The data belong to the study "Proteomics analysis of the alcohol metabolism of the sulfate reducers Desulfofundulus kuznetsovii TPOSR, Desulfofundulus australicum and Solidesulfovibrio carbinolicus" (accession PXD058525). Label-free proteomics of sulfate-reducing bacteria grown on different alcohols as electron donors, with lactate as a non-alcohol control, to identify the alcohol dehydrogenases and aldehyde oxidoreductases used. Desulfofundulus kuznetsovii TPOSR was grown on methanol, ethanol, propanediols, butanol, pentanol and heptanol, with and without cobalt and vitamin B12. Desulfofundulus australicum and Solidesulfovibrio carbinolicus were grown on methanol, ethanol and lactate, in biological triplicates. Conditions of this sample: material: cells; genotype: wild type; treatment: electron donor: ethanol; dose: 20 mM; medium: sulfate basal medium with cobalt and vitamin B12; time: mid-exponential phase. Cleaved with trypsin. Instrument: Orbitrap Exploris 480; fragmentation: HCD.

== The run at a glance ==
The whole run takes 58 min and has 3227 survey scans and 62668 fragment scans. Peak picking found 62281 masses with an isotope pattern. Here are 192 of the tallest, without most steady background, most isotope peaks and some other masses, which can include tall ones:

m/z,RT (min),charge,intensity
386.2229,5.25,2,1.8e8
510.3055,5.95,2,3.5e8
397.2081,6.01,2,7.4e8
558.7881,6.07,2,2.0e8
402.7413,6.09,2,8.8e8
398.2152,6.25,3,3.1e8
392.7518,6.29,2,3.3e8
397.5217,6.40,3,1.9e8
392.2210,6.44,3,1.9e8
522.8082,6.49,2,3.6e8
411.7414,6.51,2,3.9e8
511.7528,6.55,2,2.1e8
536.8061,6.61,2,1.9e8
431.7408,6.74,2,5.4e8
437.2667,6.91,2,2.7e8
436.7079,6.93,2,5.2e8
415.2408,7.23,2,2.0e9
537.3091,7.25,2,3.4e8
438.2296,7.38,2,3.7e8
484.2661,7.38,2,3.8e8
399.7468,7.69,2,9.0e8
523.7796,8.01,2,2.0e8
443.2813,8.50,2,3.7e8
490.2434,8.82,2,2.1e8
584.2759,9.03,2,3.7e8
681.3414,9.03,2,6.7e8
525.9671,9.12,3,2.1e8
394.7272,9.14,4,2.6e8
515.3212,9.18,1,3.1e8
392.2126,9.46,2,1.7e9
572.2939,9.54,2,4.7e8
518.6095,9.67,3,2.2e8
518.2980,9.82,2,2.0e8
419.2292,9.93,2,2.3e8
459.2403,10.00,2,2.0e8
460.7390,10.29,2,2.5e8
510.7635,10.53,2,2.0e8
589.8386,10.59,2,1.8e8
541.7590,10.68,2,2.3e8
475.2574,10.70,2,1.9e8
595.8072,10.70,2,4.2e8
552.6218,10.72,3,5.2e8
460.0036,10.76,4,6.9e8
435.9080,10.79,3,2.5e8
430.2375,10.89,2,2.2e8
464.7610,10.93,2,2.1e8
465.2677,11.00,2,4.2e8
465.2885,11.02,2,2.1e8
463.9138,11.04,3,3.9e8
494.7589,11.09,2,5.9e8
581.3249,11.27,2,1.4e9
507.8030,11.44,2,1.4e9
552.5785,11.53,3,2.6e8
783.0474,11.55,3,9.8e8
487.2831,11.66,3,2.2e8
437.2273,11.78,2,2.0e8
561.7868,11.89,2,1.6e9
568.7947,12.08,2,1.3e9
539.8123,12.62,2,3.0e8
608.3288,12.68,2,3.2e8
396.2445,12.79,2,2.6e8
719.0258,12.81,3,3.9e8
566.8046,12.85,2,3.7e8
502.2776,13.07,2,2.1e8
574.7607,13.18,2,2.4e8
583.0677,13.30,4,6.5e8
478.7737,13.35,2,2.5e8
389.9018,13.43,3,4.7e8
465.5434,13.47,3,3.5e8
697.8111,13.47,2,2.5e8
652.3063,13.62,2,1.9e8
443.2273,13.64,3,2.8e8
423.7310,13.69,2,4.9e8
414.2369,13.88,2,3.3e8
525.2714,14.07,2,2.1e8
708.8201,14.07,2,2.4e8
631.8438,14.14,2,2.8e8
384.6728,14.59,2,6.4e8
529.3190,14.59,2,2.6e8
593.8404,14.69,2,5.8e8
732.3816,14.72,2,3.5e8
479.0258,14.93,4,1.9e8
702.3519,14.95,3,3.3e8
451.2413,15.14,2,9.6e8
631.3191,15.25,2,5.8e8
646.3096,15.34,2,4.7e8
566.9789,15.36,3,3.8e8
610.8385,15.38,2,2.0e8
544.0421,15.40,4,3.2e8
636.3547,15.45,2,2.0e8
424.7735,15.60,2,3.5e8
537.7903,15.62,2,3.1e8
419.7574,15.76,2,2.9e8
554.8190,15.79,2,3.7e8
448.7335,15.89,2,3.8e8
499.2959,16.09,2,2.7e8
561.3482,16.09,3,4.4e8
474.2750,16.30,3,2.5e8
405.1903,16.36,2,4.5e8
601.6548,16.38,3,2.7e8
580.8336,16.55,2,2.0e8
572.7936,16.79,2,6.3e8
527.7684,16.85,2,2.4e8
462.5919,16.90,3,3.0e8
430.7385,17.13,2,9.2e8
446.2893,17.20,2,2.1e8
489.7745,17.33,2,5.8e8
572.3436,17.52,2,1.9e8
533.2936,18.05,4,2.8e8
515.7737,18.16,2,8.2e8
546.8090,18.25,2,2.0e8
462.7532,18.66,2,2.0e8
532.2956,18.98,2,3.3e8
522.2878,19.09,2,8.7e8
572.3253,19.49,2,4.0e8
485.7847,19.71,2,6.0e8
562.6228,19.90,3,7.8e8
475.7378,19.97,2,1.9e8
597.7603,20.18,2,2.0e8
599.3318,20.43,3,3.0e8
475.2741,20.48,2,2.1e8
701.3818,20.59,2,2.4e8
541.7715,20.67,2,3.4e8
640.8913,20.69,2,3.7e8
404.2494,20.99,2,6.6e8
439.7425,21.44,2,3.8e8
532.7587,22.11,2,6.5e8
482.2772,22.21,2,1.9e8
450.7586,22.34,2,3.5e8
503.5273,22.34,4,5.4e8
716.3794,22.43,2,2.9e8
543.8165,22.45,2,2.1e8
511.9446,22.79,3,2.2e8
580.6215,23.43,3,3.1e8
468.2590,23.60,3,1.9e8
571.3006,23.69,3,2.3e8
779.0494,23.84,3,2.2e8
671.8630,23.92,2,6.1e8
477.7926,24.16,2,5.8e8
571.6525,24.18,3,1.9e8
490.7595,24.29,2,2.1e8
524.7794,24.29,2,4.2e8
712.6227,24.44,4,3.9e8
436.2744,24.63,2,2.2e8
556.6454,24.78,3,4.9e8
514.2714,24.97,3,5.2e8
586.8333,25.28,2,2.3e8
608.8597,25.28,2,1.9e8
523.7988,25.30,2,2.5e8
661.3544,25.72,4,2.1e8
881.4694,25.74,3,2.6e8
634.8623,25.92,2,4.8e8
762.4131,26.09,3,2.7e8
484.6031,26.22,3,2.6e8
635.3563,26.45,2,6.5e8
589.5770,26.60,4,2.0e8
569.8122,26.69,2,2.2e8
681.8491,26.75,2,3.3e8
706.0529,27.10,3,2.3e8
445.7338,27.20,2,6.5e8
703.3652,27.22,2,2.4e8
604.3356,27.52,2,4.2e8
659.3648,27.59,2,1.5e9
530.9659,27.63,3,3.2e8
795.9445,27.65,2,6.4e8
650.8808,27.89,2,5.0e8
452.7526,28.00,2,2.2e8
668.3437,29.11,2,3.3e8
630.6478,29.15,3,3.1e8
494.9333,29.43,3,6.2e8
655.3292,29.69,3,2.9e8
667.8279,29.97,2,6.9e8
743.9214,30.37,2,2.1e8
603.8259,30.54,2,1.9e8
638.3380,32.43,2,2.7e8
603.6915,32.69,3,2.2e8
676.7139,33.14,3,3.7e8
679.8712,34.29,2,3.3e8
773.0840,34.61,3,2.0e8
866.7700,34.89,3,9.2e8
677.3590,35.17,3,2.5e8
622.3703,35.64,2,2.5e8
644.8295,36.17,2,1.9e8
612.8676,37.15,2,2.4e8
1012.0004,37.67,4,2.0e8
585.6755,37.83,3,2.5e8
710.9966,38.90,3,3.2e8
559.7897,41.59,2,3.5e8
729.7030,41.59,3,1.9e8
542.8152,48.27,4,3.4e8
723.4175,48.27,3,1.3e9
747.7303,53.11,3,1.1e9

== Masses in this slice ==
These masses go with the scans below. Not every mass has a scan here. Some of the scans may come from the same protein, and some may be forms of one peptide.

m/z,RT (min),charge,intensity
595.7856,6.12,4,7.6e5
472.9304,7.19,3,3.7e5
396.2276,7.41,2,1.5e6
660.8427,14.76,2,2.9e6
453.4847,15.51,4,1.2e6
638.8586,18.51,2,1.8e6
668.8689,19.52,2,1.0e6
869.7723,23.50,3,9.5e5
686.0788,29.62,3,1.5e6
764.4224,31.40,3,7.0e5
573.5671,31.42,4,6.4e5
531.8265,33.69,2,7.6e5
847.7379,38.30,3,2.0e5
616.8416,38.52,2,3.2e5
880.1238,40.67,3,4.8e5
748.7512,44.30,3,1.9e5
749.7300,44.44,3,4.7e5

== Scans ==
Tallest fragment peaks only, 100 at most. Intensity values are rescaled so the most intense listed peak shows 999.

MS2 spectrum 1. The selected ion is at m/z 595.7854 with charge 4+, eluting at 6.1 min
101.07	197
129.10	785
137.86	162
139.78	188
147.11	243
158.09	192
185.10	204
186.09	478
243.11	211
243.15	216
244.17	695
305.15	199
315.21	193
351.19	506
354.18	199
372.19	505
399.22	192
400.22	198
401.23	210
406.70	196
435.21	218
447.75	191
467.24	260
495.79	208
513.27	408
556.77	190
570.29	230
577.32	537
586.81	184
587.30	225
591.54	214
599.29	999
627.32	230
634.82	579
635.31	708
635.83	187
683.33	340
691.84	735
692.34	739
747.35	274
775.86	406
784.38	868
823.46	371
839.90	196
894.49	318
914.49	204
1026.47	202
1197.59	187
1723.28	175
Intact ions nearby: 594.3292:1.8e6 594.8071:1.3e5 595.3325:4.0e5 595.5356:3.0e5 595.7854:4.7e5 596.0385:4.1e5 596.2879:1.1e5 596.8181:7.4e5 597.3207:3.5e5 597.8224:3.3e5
First choice: GGKEPTGGQGQNAGDMAGGKHEAPK selected as M+1
P(correct): 95%
Alternative assignments: none found
From: Chemotaxis protein MotB (C3Y92_02815, A0A4P6HI85, Solidesulfovibrio carbinolicus)
Annotation: 147.11 [y1]; 244.17 [y2]; 315.21 [y3]; 823.46 [y8]; 894.49 [y9]; 447.75 [y9^2+]; 513.27 [y10^2+]; 1197.59 [y12]; 599.29 [y12^2+]; 634.82 [y13^2+]; 691.84 [y14^2+]; 784.38 [y16^2+]; 243.15 [b3]; 372.19 [b4]; 570.29 [b6]; 627.32 [b7]; 406.70 [b9^2+]; 435.21 [b10^2+]; 129.10 [y1-18]; 683.33 [y14-17^2+]; 747.35 [y15-17^2+]; 775.86 [y16-17^2+]; 839.90 [y17-17^2+]; 354.18 [b4-18]; 305.15 [b7-18^2+]; 158.09 [int GQ-28]; 186.09 [int GQ]; 243.11 [int QN]; 101.07 [immonium Q]; 635.31 [y13^2+ iso1]; 692.34 [y14^2+ iso1]

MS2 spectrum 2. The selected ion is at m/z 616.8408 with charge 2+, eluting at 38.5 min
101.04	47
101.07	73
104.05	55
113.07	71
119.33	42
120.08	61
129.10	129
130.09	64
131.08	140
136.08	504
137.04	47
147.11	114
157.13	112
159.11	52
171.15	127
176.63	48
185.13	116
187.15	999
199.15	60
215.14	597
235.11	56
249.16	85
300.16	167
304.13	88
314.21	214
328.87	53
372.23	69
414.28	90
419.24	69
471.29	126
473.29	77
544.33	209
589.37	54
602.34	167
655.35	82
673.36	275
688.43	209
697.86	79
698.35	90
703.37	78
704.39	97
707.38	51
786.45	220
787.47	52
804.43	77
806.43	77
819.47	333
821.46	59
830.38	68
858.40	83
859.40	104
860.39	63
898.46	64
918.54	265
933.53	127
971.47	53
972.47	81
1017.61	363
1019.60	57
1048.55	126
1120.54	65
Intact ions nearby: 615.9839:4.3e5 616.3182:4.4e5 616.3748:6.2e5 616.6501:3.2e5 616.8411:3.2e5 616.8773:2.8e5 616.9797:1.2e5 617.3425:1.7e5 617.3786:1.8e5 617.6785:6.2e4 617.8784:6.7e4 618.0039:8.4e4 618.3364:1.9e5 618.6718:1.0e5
First choice: LADFLEALANR
P(correct): 99%
Alternative assignments: none found
From: Tetratricopeptide repeat protein (C3Y92_10360, A0A4P6HLN1, Solidesulfovibrio carbinolicus)
Annotation: 473.29 [y4]; 544.33 [y5]; 673.36 [y6]; 786.45 [y7]; 933.53 [y8]; 1048.55 [y9]; 185.13 [b2]; 300.16 [b3]; 655.35 [y6-18]; 157.13 [a2]; 120.08 [immonium F]
Probable co-eluting peptide: TIVVMVETLVK/2 at m/z 616.37, with 147.11 [y1]; 215.14 [b2]; 314.21 [b3]; 819.47 [y7]; 918.54 [y8]; 1017.61 [y9]

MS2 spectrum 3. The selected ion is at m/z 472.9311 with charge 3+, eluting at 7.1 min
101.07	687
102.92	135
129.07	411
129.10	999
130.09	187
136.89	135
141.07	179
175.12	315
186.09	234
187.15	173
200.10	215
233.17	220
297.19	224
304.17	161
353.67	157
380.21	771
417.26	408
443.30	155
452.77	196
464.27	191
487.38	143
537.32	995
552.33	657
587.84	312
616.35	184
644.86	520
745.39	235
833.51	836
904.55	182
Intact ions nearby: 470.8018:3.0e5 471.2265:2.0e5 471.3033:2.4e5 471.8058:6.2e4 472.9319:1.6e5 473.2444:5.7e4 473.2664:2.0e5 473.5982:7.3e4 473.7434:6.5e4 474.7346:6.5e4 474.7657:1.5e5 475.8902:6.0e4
First choice: GAGGAGAAAPAKPAPPR
P(correct): 99%
Alternative assignments: none found
From: Chemotaxis protein MotB (C3Y92_02815, A0A4P6HI85, Solidesulfovibrio carbinolicus)
Annotation: 175.12 [y1]; 537.32 [y5]; 833.51 [y8]; 417.26 [y8^2+]; 904.55 [y9]; 452.77 [y9^2+]; 552.33 [y12^2+]; 587.84 [y13^2+]; 616.35 [y14^2+]; 644.86 [y15^2+]; 129.07 [b2]; 186.09 [b3]; 101.07 [a2]; 200.10 [int AGA]; 297.19 [int PAK]

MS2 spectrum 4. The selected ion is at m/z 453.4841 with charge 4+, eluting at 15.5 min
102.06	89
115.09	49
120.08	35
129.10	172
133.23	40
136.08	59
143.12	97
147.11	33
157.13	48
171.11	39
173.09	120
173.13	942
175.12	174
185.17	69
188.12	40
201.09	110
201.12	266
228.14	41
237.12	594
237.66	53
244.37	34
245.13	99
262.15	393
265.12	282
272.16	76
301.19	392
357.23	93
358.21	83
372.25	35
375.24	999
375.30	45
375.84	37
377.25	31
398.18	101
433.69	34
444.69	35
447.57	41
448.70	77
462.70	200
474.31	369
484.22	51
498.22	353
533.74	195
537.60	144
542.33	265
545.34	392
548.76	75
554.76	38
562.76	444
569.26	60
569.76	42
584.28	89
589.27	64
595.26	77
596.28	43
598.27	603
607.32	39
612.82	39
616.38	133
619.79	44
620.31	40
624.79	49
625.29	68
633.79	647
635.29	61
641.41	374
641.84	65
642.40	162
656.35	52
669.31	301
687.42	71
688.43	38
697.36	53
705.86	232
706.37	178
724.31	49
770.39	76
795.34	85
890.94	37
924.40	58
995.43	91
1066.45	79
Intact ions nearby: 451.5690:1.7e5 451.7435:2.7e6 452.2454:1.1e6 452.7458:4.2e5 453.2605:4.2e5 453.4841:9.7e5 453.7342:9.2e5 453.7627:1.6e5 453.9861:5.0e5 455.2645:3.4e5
First choice: SLAEEGRHDEAAAVLSR
P(correct): 99%
Alternative assignments: none found
From: Tetratricopeptide repeat protein (C3Y92_10360, A0A4P6HLN1, Solidesulfovibrio carbinolicus)
Annotation: 175.12 [y1]; 262.15 [y2]; 375.24 [y3]; 188.12 [y3^2+]; 474.31 [y4]; 237.66 [y4^2+]; 545.34 [y5]; 616.38 [y6]; 687.42 [y7]; 705.86 [y13^2+]; 770.39 [y14^2+]; 537.60 [y15^3+]; 201.12 [b2]; 272.16 [b3]; 562.76 [b10^2+]; 598.27 [b11^2+]; 633.79 [b12^2+]; 669.31 [b13^2+]; 245.13 [y2-17]; 357.23 [y3-18]; 358.21 [y3-17]; 697.36 [y13-17^2+]; 569.26 [b6-18]; 589.27 [b11-18^2+]; 624.79 [b12-18^2+]; 173.13 [a2]; 143.12 [int AV-28]; 171.11 [int AV]; 173.09 [int AE-28]; 201.09 [int AE]; 102.06 [immonium E]; 625.29 [b12-18^2+ iso1]

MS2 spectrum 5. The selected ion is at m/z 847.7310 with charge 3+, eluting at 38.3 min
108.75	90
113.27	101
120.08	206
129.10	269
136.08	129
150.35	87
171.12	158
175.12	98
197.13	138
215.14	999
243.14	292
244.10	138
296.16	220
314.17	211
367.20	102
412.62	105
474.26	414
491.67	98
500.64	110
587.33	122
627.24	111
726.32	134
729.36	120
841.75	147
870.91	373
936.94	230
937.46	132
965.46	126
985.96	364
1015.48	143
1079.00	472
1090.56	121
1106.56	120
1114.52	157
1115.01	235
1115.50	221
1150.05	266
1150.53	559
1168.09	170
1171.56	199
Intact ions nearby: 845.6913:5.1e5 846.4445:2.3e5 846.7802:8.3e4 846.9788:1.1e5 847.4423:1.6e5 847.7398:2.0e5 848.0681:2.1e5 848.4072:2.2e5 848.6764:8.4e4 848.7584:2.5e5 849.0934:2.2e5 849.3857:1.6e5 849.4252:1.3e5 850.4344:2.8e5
First choice: EIAAGEVMPADSIEEAGVFLPETK plus a calcium ion in place of two protons (+37.947 Da), site not determined
P(correct): 40%
Alternative assignments: something else [60%]
From: DNA-directed RNA polymerase subunit omega (rpoZ, A0A4P6HL84, Solidesulfovibrio carbinolicus), if the peptide is right
Annotation: 474.26 [y4]; 587.33 [y5]; 1090.56 [y10]; 870.91 [y16^2+]; 985.96 [y18^2+]; 1079.00 [y20^2+]; 1114.52 [y21^2+]; 1150.05 [y22^2+]; 243.14 [b2]; 314.17 [b3]; 129.10 [y1-18]; 296.16 [b3-18]; 367.20 [b4-18]; 215.14 [a2]; 120.08 [immonium F]; 1115.01 [y21^2+ iso1]

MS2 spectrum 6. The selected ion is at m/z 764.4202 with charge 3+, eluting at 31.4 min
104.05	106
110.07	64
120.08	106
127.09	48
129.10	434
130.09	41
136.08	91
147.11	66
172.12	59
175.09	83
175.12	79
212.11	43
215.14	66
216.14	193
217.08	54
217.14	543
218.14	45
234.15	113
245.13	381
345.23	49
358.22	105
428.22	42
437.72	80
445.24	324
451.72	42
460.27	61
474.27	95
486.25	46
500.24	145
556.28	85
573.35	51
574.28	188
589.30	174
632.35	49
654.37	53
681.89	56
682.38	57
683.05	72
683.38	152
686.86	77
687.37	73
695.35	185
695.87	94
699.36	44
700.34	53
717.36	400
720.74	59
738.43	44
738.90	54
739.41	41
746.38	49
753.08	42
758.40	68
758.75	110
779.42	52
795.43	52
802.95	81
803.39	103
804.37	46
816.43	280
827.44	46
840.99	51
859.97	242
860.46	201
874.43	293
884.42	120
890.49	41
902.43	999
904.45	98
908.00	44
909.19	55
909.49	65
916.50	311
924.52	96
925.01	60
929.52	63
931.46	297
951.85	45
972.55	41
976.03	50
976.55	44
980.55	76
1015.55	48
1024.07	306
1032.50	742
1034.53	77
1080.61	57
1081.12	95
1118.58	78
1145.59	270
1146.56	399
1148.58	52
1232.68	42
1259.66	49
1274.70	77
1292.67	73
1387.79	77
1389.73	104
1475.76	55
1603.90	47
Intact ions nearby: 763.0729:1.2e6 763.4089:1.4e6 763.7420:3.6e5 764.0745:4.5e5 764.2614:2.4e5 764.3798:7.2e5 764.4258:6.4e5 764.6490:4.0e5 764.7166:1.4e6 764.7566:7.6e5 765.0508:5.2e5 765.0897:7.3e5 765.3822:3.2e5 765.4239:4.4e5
First choice: MLSKIEIYREVLEIEPNSK
P(correct): 99%
Alternative assignments: none found
From: Tetratricopeptide repeat protein (C3Y92_10360, A0A4P6HLN1, Solidesulfovibrio carbinolicus)
Annotation: 147.11 [y1]; 234.15 [y2]; 445.24 [y4]; 574.28 [y5]; 687.37 [y6]; 816.43 [y7]; 929.52 [y8]; 738.90 [y12^2+]; 795.43 [y13^2+]; 859.97 [y14^2+]; 916.50 [y15^2+]; 980.55 [y16^2+]; 1024.07 [y17^2+]; 683.05 [y17^3+]; 1080.61 [y18^2+]; 720.74 [y18^3+]; 245.13 [b2]; 460.27 [b4]; 573.35 [b5]; 632.35 [b10^2+]; 681.89 [b11^2+]; 738.43 [b12^2+]; 802.95 [b13^2+]; 972.55 [b16^2+]; 129.10 [y1-18]; 130.09 [y1-17]; 216.14 [y2-18]; 428.22 [y4-17]; 556.28 [y5-18]; 908.00 [y15-17^2+]; 1015.55 [y17-17^2+]; 217.14 [a2]; 758.40 [p-18^3+]; 758.75 [p-17^3+]; 104.05 [immonium M]; 136.08 [immonium Y]; 218.14 [a2 iso1]; 682.38 [b11^2+ iso1]; 683.38 [y17^3+ iso1]
Probable co-eluting peptide: ETERETGVPFITDVQDEVAR/3 at m/z 764.38, with 175.12 [y1]; 345.23 [y3]; 474.27 [y4]; 589.30 [y5]; 717.36 [y6]; 902.43 [b8]; 931.46 [y8]; 1032.50 [y9]; 1145.59 [y10]; 1146.56 [b10]

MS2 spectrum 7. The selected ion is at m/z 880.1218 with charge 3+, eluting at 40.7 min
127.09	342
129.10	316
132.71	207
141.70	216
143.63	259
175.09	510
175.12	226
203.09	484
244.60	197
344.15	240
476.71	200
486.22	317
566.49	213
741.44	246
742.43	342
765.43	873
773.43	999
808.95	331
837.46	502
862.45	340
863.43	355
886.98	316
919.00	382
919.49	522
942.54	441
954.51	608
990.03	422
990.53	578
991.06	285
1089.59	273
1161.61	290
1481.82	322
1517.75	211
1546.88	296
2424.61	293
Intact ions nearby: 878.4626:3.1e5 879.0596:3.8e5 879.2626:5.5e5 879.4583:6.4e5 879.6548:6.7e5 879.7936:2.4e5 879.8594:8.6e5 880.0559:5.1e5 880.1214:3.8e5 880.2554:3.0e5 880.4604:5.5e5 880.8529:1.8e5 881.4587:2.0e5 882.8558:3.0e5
First choice: no reliable match

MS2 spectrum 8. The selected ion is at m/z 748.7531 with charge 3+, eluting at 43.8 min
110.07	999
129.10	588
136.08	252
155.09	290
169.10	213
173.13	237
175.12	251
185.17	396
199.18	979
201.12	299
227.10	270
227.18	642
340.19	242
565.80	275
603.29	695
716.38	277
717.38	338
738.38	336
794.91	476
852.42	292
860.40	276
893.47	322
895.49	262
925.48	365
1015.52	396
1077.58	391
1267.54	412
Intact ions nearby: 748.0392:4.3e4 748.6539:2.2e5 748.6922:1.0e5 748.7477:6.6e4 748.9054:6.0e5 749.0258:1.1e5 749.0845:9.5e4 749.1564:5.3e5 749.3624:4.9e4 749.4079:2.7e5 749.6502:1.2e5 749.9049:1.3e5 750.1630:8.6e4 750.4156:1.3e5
First choice: unknown

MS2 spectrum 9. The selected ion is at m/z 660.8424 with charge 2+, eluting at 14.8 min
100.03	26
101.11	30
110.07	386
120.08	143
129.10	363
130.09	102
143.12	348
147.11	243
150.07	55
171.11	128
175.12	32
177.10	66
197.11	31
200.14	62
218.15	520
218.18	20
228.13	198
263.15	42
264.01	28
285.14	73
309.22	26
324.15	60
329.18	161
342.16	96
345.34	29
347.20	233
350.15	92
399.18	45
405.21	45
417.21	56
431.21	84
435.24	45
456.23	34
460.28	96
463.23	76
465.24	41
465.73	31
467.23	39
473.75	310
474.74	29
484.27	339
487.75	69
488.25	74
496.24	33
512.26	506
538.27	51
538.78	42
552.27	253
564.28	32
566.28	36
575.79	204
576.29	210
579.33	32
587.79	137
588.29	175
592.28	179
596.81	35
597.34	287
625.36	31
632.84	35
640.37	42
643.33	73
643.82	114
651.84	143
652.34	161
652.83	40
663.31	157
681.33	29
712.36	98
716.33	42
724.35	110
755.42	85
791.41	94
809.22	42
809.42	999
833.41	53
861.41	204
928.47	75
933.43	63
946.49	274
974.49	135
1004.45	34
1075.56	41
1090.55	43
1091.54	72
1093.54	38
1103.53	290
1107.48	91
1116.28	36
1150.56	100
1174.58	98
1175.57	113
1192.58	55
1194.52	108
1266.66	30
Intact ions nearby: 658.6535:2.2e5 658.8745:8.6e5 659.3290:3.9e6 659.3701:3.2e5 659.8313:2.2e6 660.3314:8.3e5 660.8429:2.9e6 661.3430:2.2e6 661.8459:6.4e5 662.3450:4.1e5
First choice: GIGFHPDHLEAK
P(correct): 99%
Alternative assignments: none found
From: Tetratricopeptide repeat protein (C3Y92_10360, A0A4P6HLN1, Solidesulfovibrio carbinolicus)
Annotation: 147.11 [y1]; 218.15 [y2]; 460.28 [y4]; 597.34 [y5]; 712.36 [y6]; 809.42 [y7]; 405.21 [y7^2+]; 946.49 [y8]; 473.75 [y8^2+]; 1093.54 [y9]; 1150.56 [y10]; 575.79 [y10^2+]; 171.11 [b2]; 228.13 [b3]; 512.26 [b5]; 724.35 [b7]; 861.41 [b8]; 431.21 [b8^2+]; 974.49 [b9]; 487.75 [b9^2+]; 1103.53 [b10]; 552.27 [b10^2+]; 1174.58 [b11]; 587.79 [b11^2+]; 129.10 [y1-18]; 130.09 [y1-17]; 329.18 [y3-18]; 579.33 [y5-18]; 791.41 [y7-18]; 928.47 [y8-18]; 538.27 [y9-18^2+]; 143.12 [a2]; 200.14 [a3]; 484.27 [a5]; 833.41 [a8]; 651.84 [p-18^2+]; 285.14 [int FH]; 342.16 [int GFH]; 350.15 [int HPD]; 463.23 [int PDHL]; 592.28 [int PDHLE]; 663.31 [int PDHLEA]; 101.11 [immonium K]; 110.07 [immonium H]; 120.08 [immonium F]; 488.25 [b9^2+ iso1]; 576.29 [y10^2+ iso1]; 588.29 [b11^2+ iso1]; 652.34 [p-18^2+ iso1]; 1175.57 [b11 iso1]

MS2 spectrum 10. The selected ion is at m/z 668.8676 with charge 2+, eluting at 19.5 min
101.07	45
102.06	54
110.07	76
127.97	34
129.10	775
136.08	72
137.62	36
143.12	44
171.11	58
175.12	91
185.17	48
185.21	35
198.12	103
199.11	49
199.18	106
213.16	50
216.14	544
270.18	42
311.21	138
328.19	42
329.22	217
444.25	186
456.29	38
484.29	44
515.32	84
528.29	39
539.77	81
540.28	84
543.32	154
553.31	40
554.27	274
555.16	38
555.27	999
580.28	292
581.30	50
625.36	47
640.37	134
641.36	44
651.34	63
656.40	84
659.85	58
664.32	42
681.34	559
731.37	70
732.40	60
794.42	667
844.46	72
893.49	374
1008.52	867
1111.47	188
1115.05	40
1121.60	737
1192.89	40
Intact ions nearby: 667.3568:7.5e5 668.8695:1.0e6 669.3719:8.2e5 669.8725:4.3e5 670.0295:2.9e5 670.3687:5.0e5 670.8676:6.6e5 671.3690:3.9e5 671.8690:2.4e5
First choice: SKIDVLTGAYNR
P(correct): 99%
Alternative assignments: none found
From: diguanylate cyclase (C3Y92_08065, A0A4P6HJB9, Solidesulfovibrio carbinolicus)
Annotation: 175.12 [y1]; 580.28 [y5]; 681.34 [y6]; 794.42 [y7]; 893.49 [y8]; 1008.52 [y9]; 1121.60 [y10]; 625.36 [y11^2+]; 216.14 [b2]; 329.22 [b3]; 444.25 [b4]; 543.32 [b5]; 656.40 [b6]; 198.12 [b2-18]; 199.11 [b2-17]; 311.21 [b3-18]; 515.32 [a5]; 185.17 [int VL-28]; 213.16 [int VL]; 328.19 [int IDV]; 456.29 [int KIDV]; 136.08 [immonium Y]

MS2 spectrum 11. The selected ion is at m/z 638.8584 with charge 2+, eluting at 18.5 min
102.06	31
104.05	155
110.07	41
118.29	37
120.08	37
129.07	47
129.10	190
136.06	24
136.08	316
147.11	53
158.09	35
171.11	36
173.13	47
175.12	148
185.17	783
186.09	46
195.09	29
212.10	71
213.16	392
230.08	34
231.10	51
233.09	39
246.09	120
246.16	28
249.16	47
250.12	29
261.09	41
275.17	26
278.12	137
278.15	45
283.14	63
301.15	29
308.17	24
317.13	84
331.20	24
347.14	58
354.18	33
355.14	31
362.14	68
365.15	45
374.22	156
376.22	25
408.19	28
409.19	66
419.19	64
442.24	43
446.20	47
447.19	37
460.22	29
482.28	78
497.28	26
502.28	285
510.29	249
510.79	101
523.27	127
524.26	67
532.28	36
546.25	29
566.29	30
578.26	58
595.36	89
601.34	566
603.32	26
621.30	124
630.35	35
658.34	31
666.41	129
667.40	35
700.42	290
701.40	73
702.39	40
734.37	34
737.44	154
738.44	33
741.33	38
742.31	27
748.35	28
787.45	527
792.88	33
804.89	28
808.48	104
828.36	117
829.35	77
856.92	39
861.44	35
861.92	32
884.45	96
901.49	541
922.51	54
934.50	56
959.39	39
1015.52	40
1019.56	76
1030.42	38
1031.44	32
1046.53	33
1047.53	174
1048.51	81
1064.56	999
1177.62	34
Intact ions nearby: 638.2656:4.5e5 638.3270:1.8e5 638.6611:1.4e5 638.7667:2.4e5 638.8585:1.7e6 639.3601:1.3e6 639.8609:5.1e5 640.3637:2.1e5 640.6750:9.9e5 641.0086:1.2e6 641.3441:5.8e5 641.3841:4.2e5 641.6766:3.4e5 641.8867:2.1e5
First choice: VIYNSVVQGAAR
P(correct): 99%
Alternative assignments: none found
From: Glycosyltransferase subfamily 4-like N-terminal domain-containing protein (C3Y92_02475, A0A4V0YQF9, Solidesulfovibrio carbinolicus)
Annotation: 175.12 [y1]; 246.16 [y2]; 374.22 [y4]; 502.28 [y5]; 601.34 [y6]; 700.42 [y7]; 787.45 [y8]; 901.49 [y9]; 1064.56 [y10]; 213.16 [b2]; 158.09 [y1-17]; 442.24 [y9-18^2+]; 1047.53 [y10-17]; 185.17 [a2]; 630.35 [p-17^2+]; 129.07 [int GA]; 186.09 [int QG]; 250.12 [int YN-28]; 278.12 [int YN]; 347.14 [int YNS-18]; 365.15 [int YNS]; 136.08 [immonium Y]

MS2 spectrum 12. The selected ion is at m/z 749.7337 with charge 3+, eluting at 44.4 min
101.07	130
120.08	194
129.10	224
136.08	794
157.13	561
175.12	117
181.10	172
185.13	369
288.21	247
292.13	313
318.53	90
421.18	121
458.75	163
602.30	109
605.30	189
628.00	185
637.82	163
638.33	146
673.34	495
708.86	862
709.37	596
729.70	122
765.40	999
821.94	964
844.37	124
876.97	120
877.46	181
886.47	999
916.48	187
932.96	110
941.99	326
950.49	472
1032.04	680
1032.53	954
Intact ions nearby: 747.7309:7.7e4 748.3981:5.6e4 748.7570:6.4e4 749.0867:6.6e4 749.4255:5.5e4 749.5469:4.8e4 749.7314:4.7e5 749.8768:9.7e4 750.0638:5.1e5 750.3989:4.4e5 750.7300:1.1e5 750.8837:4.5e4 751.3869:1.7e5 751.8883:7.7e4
First choice: AIYQELLAAAATDVERDELR
P(correct): 99%
Alternative assignments: none found
From: Tetratricopeptide repeat protein (C3Y92_10360, A0A4P6HLN1, Solidesulfovibrio carbinolicus)
Annotation: 175.12 [y1]; 288.21 [y2]; 916.48 [y7]; 458.75 [y7^2+]; 602.30 [y10^2+]; 637.82 [y11^2+]; 673.34 [y12^2+]; 708.86 [y13^2+]; 765.40 [y14^2+]; 821.94 [y15^2+]; 886.47 [y16^2+]; 950.49 [y17^2+]; 1032.04 [y18^2+]; 185.13 [b2]; 605.30 [b5]; 877.46 [y16-18^2+]; 941.99 [y17-17^2+]; 157.13 [a2]; 292.13 [int YQ]; 421.18 [int YQE]; 101.07 [immonium Q]; 136.08 [immonium Y]; 1032.53 [y18^2+ iso1]

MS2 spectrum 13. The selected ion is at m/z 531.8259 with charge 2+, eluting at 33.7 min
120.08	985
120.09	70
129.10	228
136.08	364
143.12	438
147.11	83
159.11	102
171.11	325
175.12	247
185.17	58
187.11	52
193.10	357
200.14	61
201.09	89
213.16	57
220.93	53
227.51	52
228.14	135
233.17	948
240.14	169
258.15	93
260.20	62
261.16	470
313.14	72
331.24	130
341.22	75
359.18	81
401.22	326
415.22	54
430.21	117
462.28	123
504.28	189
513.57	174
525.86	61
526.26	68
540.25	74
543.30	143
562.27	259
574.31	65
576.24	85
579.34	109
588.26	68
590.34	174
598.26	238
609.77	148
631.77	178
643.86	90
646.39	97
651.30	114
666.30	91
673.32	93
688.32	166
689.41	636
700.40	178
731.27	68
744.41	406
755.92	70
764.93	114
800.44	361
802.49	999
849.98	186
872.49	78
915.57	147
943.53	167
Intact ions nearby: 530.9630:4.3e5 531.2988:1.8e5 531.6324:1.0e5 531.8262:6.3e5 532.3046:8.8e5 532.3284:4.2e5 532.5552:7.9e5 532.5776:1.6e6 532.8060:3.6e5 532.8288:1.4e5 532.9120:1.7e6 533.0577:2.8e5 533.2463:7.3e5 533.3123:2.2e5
First choice: FLIVQMAIK
P(correct): 99%
Alternative assignments: none found
From: DNA-directed RNA polymerase subunit omega (rpoZ, A0A4P6HL84, Solidesulfovibrio carbinolicus)
Annotation: 147.11 [y1]; 260.20 [y2]; 331.24 [y3]; 462.28 [y4]; 590.34 [y5]; 689.41 [y6]; 802.49 [y7]; 915.57 [y8]; 261.16 [b2]; 129.10 [y1-18]; 233.17 [a2]; 341.22 [int IVQ]; 430.21 [int VQMA]; 120.08 [immonium F]

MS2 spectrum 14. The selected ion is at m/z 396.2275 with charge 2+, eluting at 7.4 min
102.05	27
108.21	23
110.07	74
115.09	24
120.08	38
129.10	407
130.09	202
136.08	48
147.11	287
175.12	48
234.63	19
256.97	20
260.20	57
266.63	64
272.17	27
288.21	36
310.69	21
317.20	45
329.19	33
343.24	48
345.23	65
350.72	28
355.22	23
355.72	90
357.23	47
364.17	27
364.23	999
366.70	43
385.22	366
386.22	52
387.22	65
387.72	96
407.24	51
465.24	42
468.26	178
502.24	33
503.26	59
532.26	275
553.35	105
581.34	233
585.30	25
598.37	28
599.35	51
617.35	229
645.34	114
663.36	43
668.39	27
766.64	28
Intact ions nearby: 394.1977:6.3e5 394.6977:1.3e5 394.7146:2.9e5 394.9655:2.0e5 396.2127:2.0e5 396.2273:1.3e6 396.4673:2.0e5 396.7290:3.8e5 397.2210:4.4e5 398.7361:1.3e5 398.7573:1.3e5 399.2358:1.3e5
First choice: KAQGM(ox)LK
P(correct): 90%
Alternative assignments: none found
From: Fructose-1,6-bisphosphate aldolase/phosphatase (fbp, A0A1M5BGF4, Desulfofundulus australicus)
Annotation: 147.11 [y1]; 260.20 [y2]; 407.24 [y3]; 663.36 [y6]; 385.22 [b4]; 532.26 [b5]; 266.63 [b5^2+]; 645.34 [b6]; 129.10 [y1-18]; 130.09 [y1-17]; 343.24 [y3-64]; 468.26 [b5-64]; 581.34 [b6-64]; 357.23 [a4]; 617.35 [a6]; 364.23 [p-64^2+]; 387.22 [p-18^2+]; 387.72 [p-17^2+]

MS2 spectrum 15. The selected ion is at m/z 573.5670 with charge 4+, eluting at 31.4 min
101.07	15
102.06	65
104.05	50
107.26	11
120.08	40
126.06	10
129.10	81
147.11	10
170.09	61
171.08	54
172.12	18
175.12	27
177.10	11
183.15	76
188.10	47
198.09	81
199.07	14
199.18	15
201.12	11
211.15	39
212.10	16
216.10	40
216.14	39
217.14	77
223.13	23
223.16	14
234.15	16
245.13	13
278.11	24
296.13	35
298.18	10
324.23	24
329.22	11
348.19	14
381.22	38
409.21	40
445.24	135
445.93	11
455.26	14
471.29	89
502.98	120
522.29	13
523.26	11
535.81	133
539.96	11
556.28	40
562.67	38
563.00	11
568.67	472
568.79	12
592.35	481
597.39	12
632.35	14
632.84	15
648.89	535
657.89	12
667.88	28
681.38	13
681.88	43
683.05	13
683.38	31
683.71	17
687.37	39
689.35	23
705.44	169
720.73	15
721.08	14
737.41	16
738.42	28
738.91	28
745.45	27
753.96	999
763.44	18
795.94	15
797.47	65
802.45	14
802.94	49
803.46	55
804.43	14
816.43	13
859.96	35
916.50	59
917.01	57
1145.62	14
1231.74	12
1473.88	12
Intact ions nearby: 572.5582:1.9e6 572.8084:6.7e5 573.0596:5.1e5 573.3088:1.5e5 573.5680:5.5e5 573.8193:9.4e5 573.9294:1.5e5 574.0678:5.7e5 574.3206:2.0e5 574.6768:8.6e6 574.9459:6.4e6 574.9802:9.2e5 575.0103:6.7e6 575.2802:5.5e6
Same neutral mass as scan 6, in a different charge state and at about the same time. The peaks in common include that scan's y2, y4, y6, y7, y14^2+, y15^2+, y17^3+ and y18^3+.
First choice: MLSKIEIYREVLEIEPNSK
P(correct): 90%
Alternative assignments: none found
From: Tetratricopeptide repeat protein (C3Y92_10360, A0A4P6HLN1, Solidesulfovibrio carbinolicus)
Annotation: 147.11 [y1]; 234.15 [y2]; 348.19 [y3]; 445.24 [y4]; 223.13 [y4^2+]; 687.37 [y6]; 816.43 [y7]; 859.96 [y14^2+]; 916.50 [y15^2+]; 683.05 [y17^3+]; 720.73 [y18^3+]; 245.13 [b2]; 632.35 [b10^2+]; 681.88 [b11^2+]; 738.42 [b12^2+]; 802.94 [b13^2+]; 129.10 [y1-18]; 216.14 [y2-18]; 556.28 [y5-18]; 797.47 [b7-18]; 217.14 [a2]; 102.06 [immonium E]; 104.05 [immonium M]; 632.84 [b10^2+ iso1]; 683.38 [y17^3+ iso1]

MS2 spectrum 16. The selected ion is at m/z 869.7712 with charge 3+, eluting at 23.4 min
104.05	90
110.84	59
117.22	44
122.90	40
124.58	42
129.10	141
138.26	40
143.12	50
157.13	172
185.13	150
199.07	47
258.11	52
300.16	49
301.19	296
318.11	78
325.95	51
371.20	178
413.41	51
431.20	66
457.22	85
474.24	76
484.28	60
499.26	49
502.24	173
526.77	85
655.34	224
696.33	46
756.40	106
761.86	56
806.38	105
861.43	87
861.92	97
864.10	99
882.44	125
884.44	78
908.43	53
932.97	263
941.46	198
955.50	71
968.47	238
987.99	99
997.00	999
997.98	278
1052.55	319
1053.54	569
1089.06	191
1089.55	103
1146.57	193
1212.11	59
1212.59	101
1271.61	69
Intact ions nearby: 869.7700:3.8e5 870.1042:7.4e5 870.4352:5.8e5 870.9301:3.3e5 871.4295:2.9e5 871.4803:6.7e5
First choice: ALMDALGATGRPASQDPAQTPAADGPK
P(correct): 99%
Alternative assignments: none found
From: Tetratricopeptide repeat protein (C3Y92_10360, A0A4P6HLN1, Solidesulfovibrio carbinolicus)
Annotation: 301.19 [y3]; 655.34 [y7]; 756.40 [y8]; 884.44 [y9]; 955.50 [y10]; 1052.55 [y11]; 526.77 [y11^2+]; 882.44 [y18^2+]; 932.97 [y19^2+]; 968.47 [y20^2+]; 997.00 [y21^2+]; 1053.54 [y22^2+]; 1089.06 [y23^2+]; 1146.57 [y24^2+]; 1212.11 [y25^2+]; 185.13 [b2]; 431.20 [b4]; 502.24 [b5]; 129.10 [y1-18]; 987.99 [y21-18^2+]; 157.13 [a2]; 474.24 [a5]; 864.10 [p-17^3+]; 258.11 [int AAD]; 300.16 [int DAL]; 318.11 [int MDA]; 104.05 [immonium M]

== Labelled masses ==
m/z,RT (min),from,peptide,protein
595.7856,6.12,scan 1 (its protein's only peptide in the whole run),GGKEPTGGQGQNAGDMAGGKHEAPK selected as M+1,Chemotaxis protein MotB (A0A4P6HI85) (rests on one peptide)
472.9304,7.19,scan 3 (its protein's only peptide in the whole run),GAGGAGAAAPAKPAPPR,Chemotaxis protein MotB (A0A4P6HI85) (rests on one peptide)
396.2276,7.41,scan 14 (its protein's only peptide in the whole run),KAQGM(ox)LK,fbp (rests on one peptide)
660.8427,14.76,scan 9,GIGFHPDHLEAK,Tetratricopeptide repeat protein (A0A4P6HLN1)
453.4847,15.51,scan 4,SLAEEGRHDEAAAVLSR,Tetratricopeptide repeat protein (A0A4P6HLN1)
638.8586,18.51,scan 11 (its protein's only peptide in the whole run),VIYNSVVQGAAR,Glycosyltransferase subfamily 4-like N-terminal domain-containing protein (A0A4V0YQF9) (rests on one peptide)
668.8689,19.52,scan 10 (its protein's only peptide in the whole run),SKIDVLTGAYNR,diguanylate cyclase (A0A4P6HJB9) (rests on one peptide)
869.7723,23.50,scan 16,ALMDALGATGRPASQDPAQTPAADGPK,Tetratricopeptide repeat protein (A0A4P6HLN1)
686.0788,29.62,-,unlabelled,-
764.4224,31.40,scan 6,MLSKIEIYREVLEIEPNSK,Tetratricopeptide repeat protein (A0A4P6HLN1)
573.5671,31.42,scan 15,MLSKIEIYREVLEIEPNSK,Tetratricopeptide repeat protein (A0A4P6HLN1)
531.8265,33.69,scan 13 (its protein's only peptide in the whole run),FLIVQMAIK,rpoZ (rests on one peptide)
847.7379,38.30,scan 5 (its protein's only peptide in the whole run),EIAAGEVMPADSIEEAGVFLPETK + a calcium ion in place of two protons (+37.947 Da) (site open) (only a guess),"rpoZ, if the peptide is right (rests on one peptide)"
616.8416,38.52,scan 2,LADFLEALANR,Tetratricopeptide repeat protein (A0A4P6HLN1)
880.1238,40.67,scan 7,unlabelled,-
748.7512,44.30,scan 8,unlabelled,-
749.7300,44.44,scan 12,AIYQELLAAAATDVERDELR,Tetratricopeptide repeat protein (A0A4P6HLN1)

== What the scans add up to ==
- Scans 1 and 3: 2 peptides of Chemotaxis protein MotB (C3Y92_02815, A0A4P6HI85, Solidesulfovibrio carbinolicus). These scans cover residues 105-129 and 302-318 of its 342 residues.
- Scans 2, 4, 6, 9, 12, 15 and 16: 6 peptides of Tetratricopeptide repeat protein (C3Y92_10360, A0A4P6HLN1, Solidesulfovibrio carbinolicus). These scans cover residues 1-19, 27-55, 315-361 and 366-376 of its 383 residues.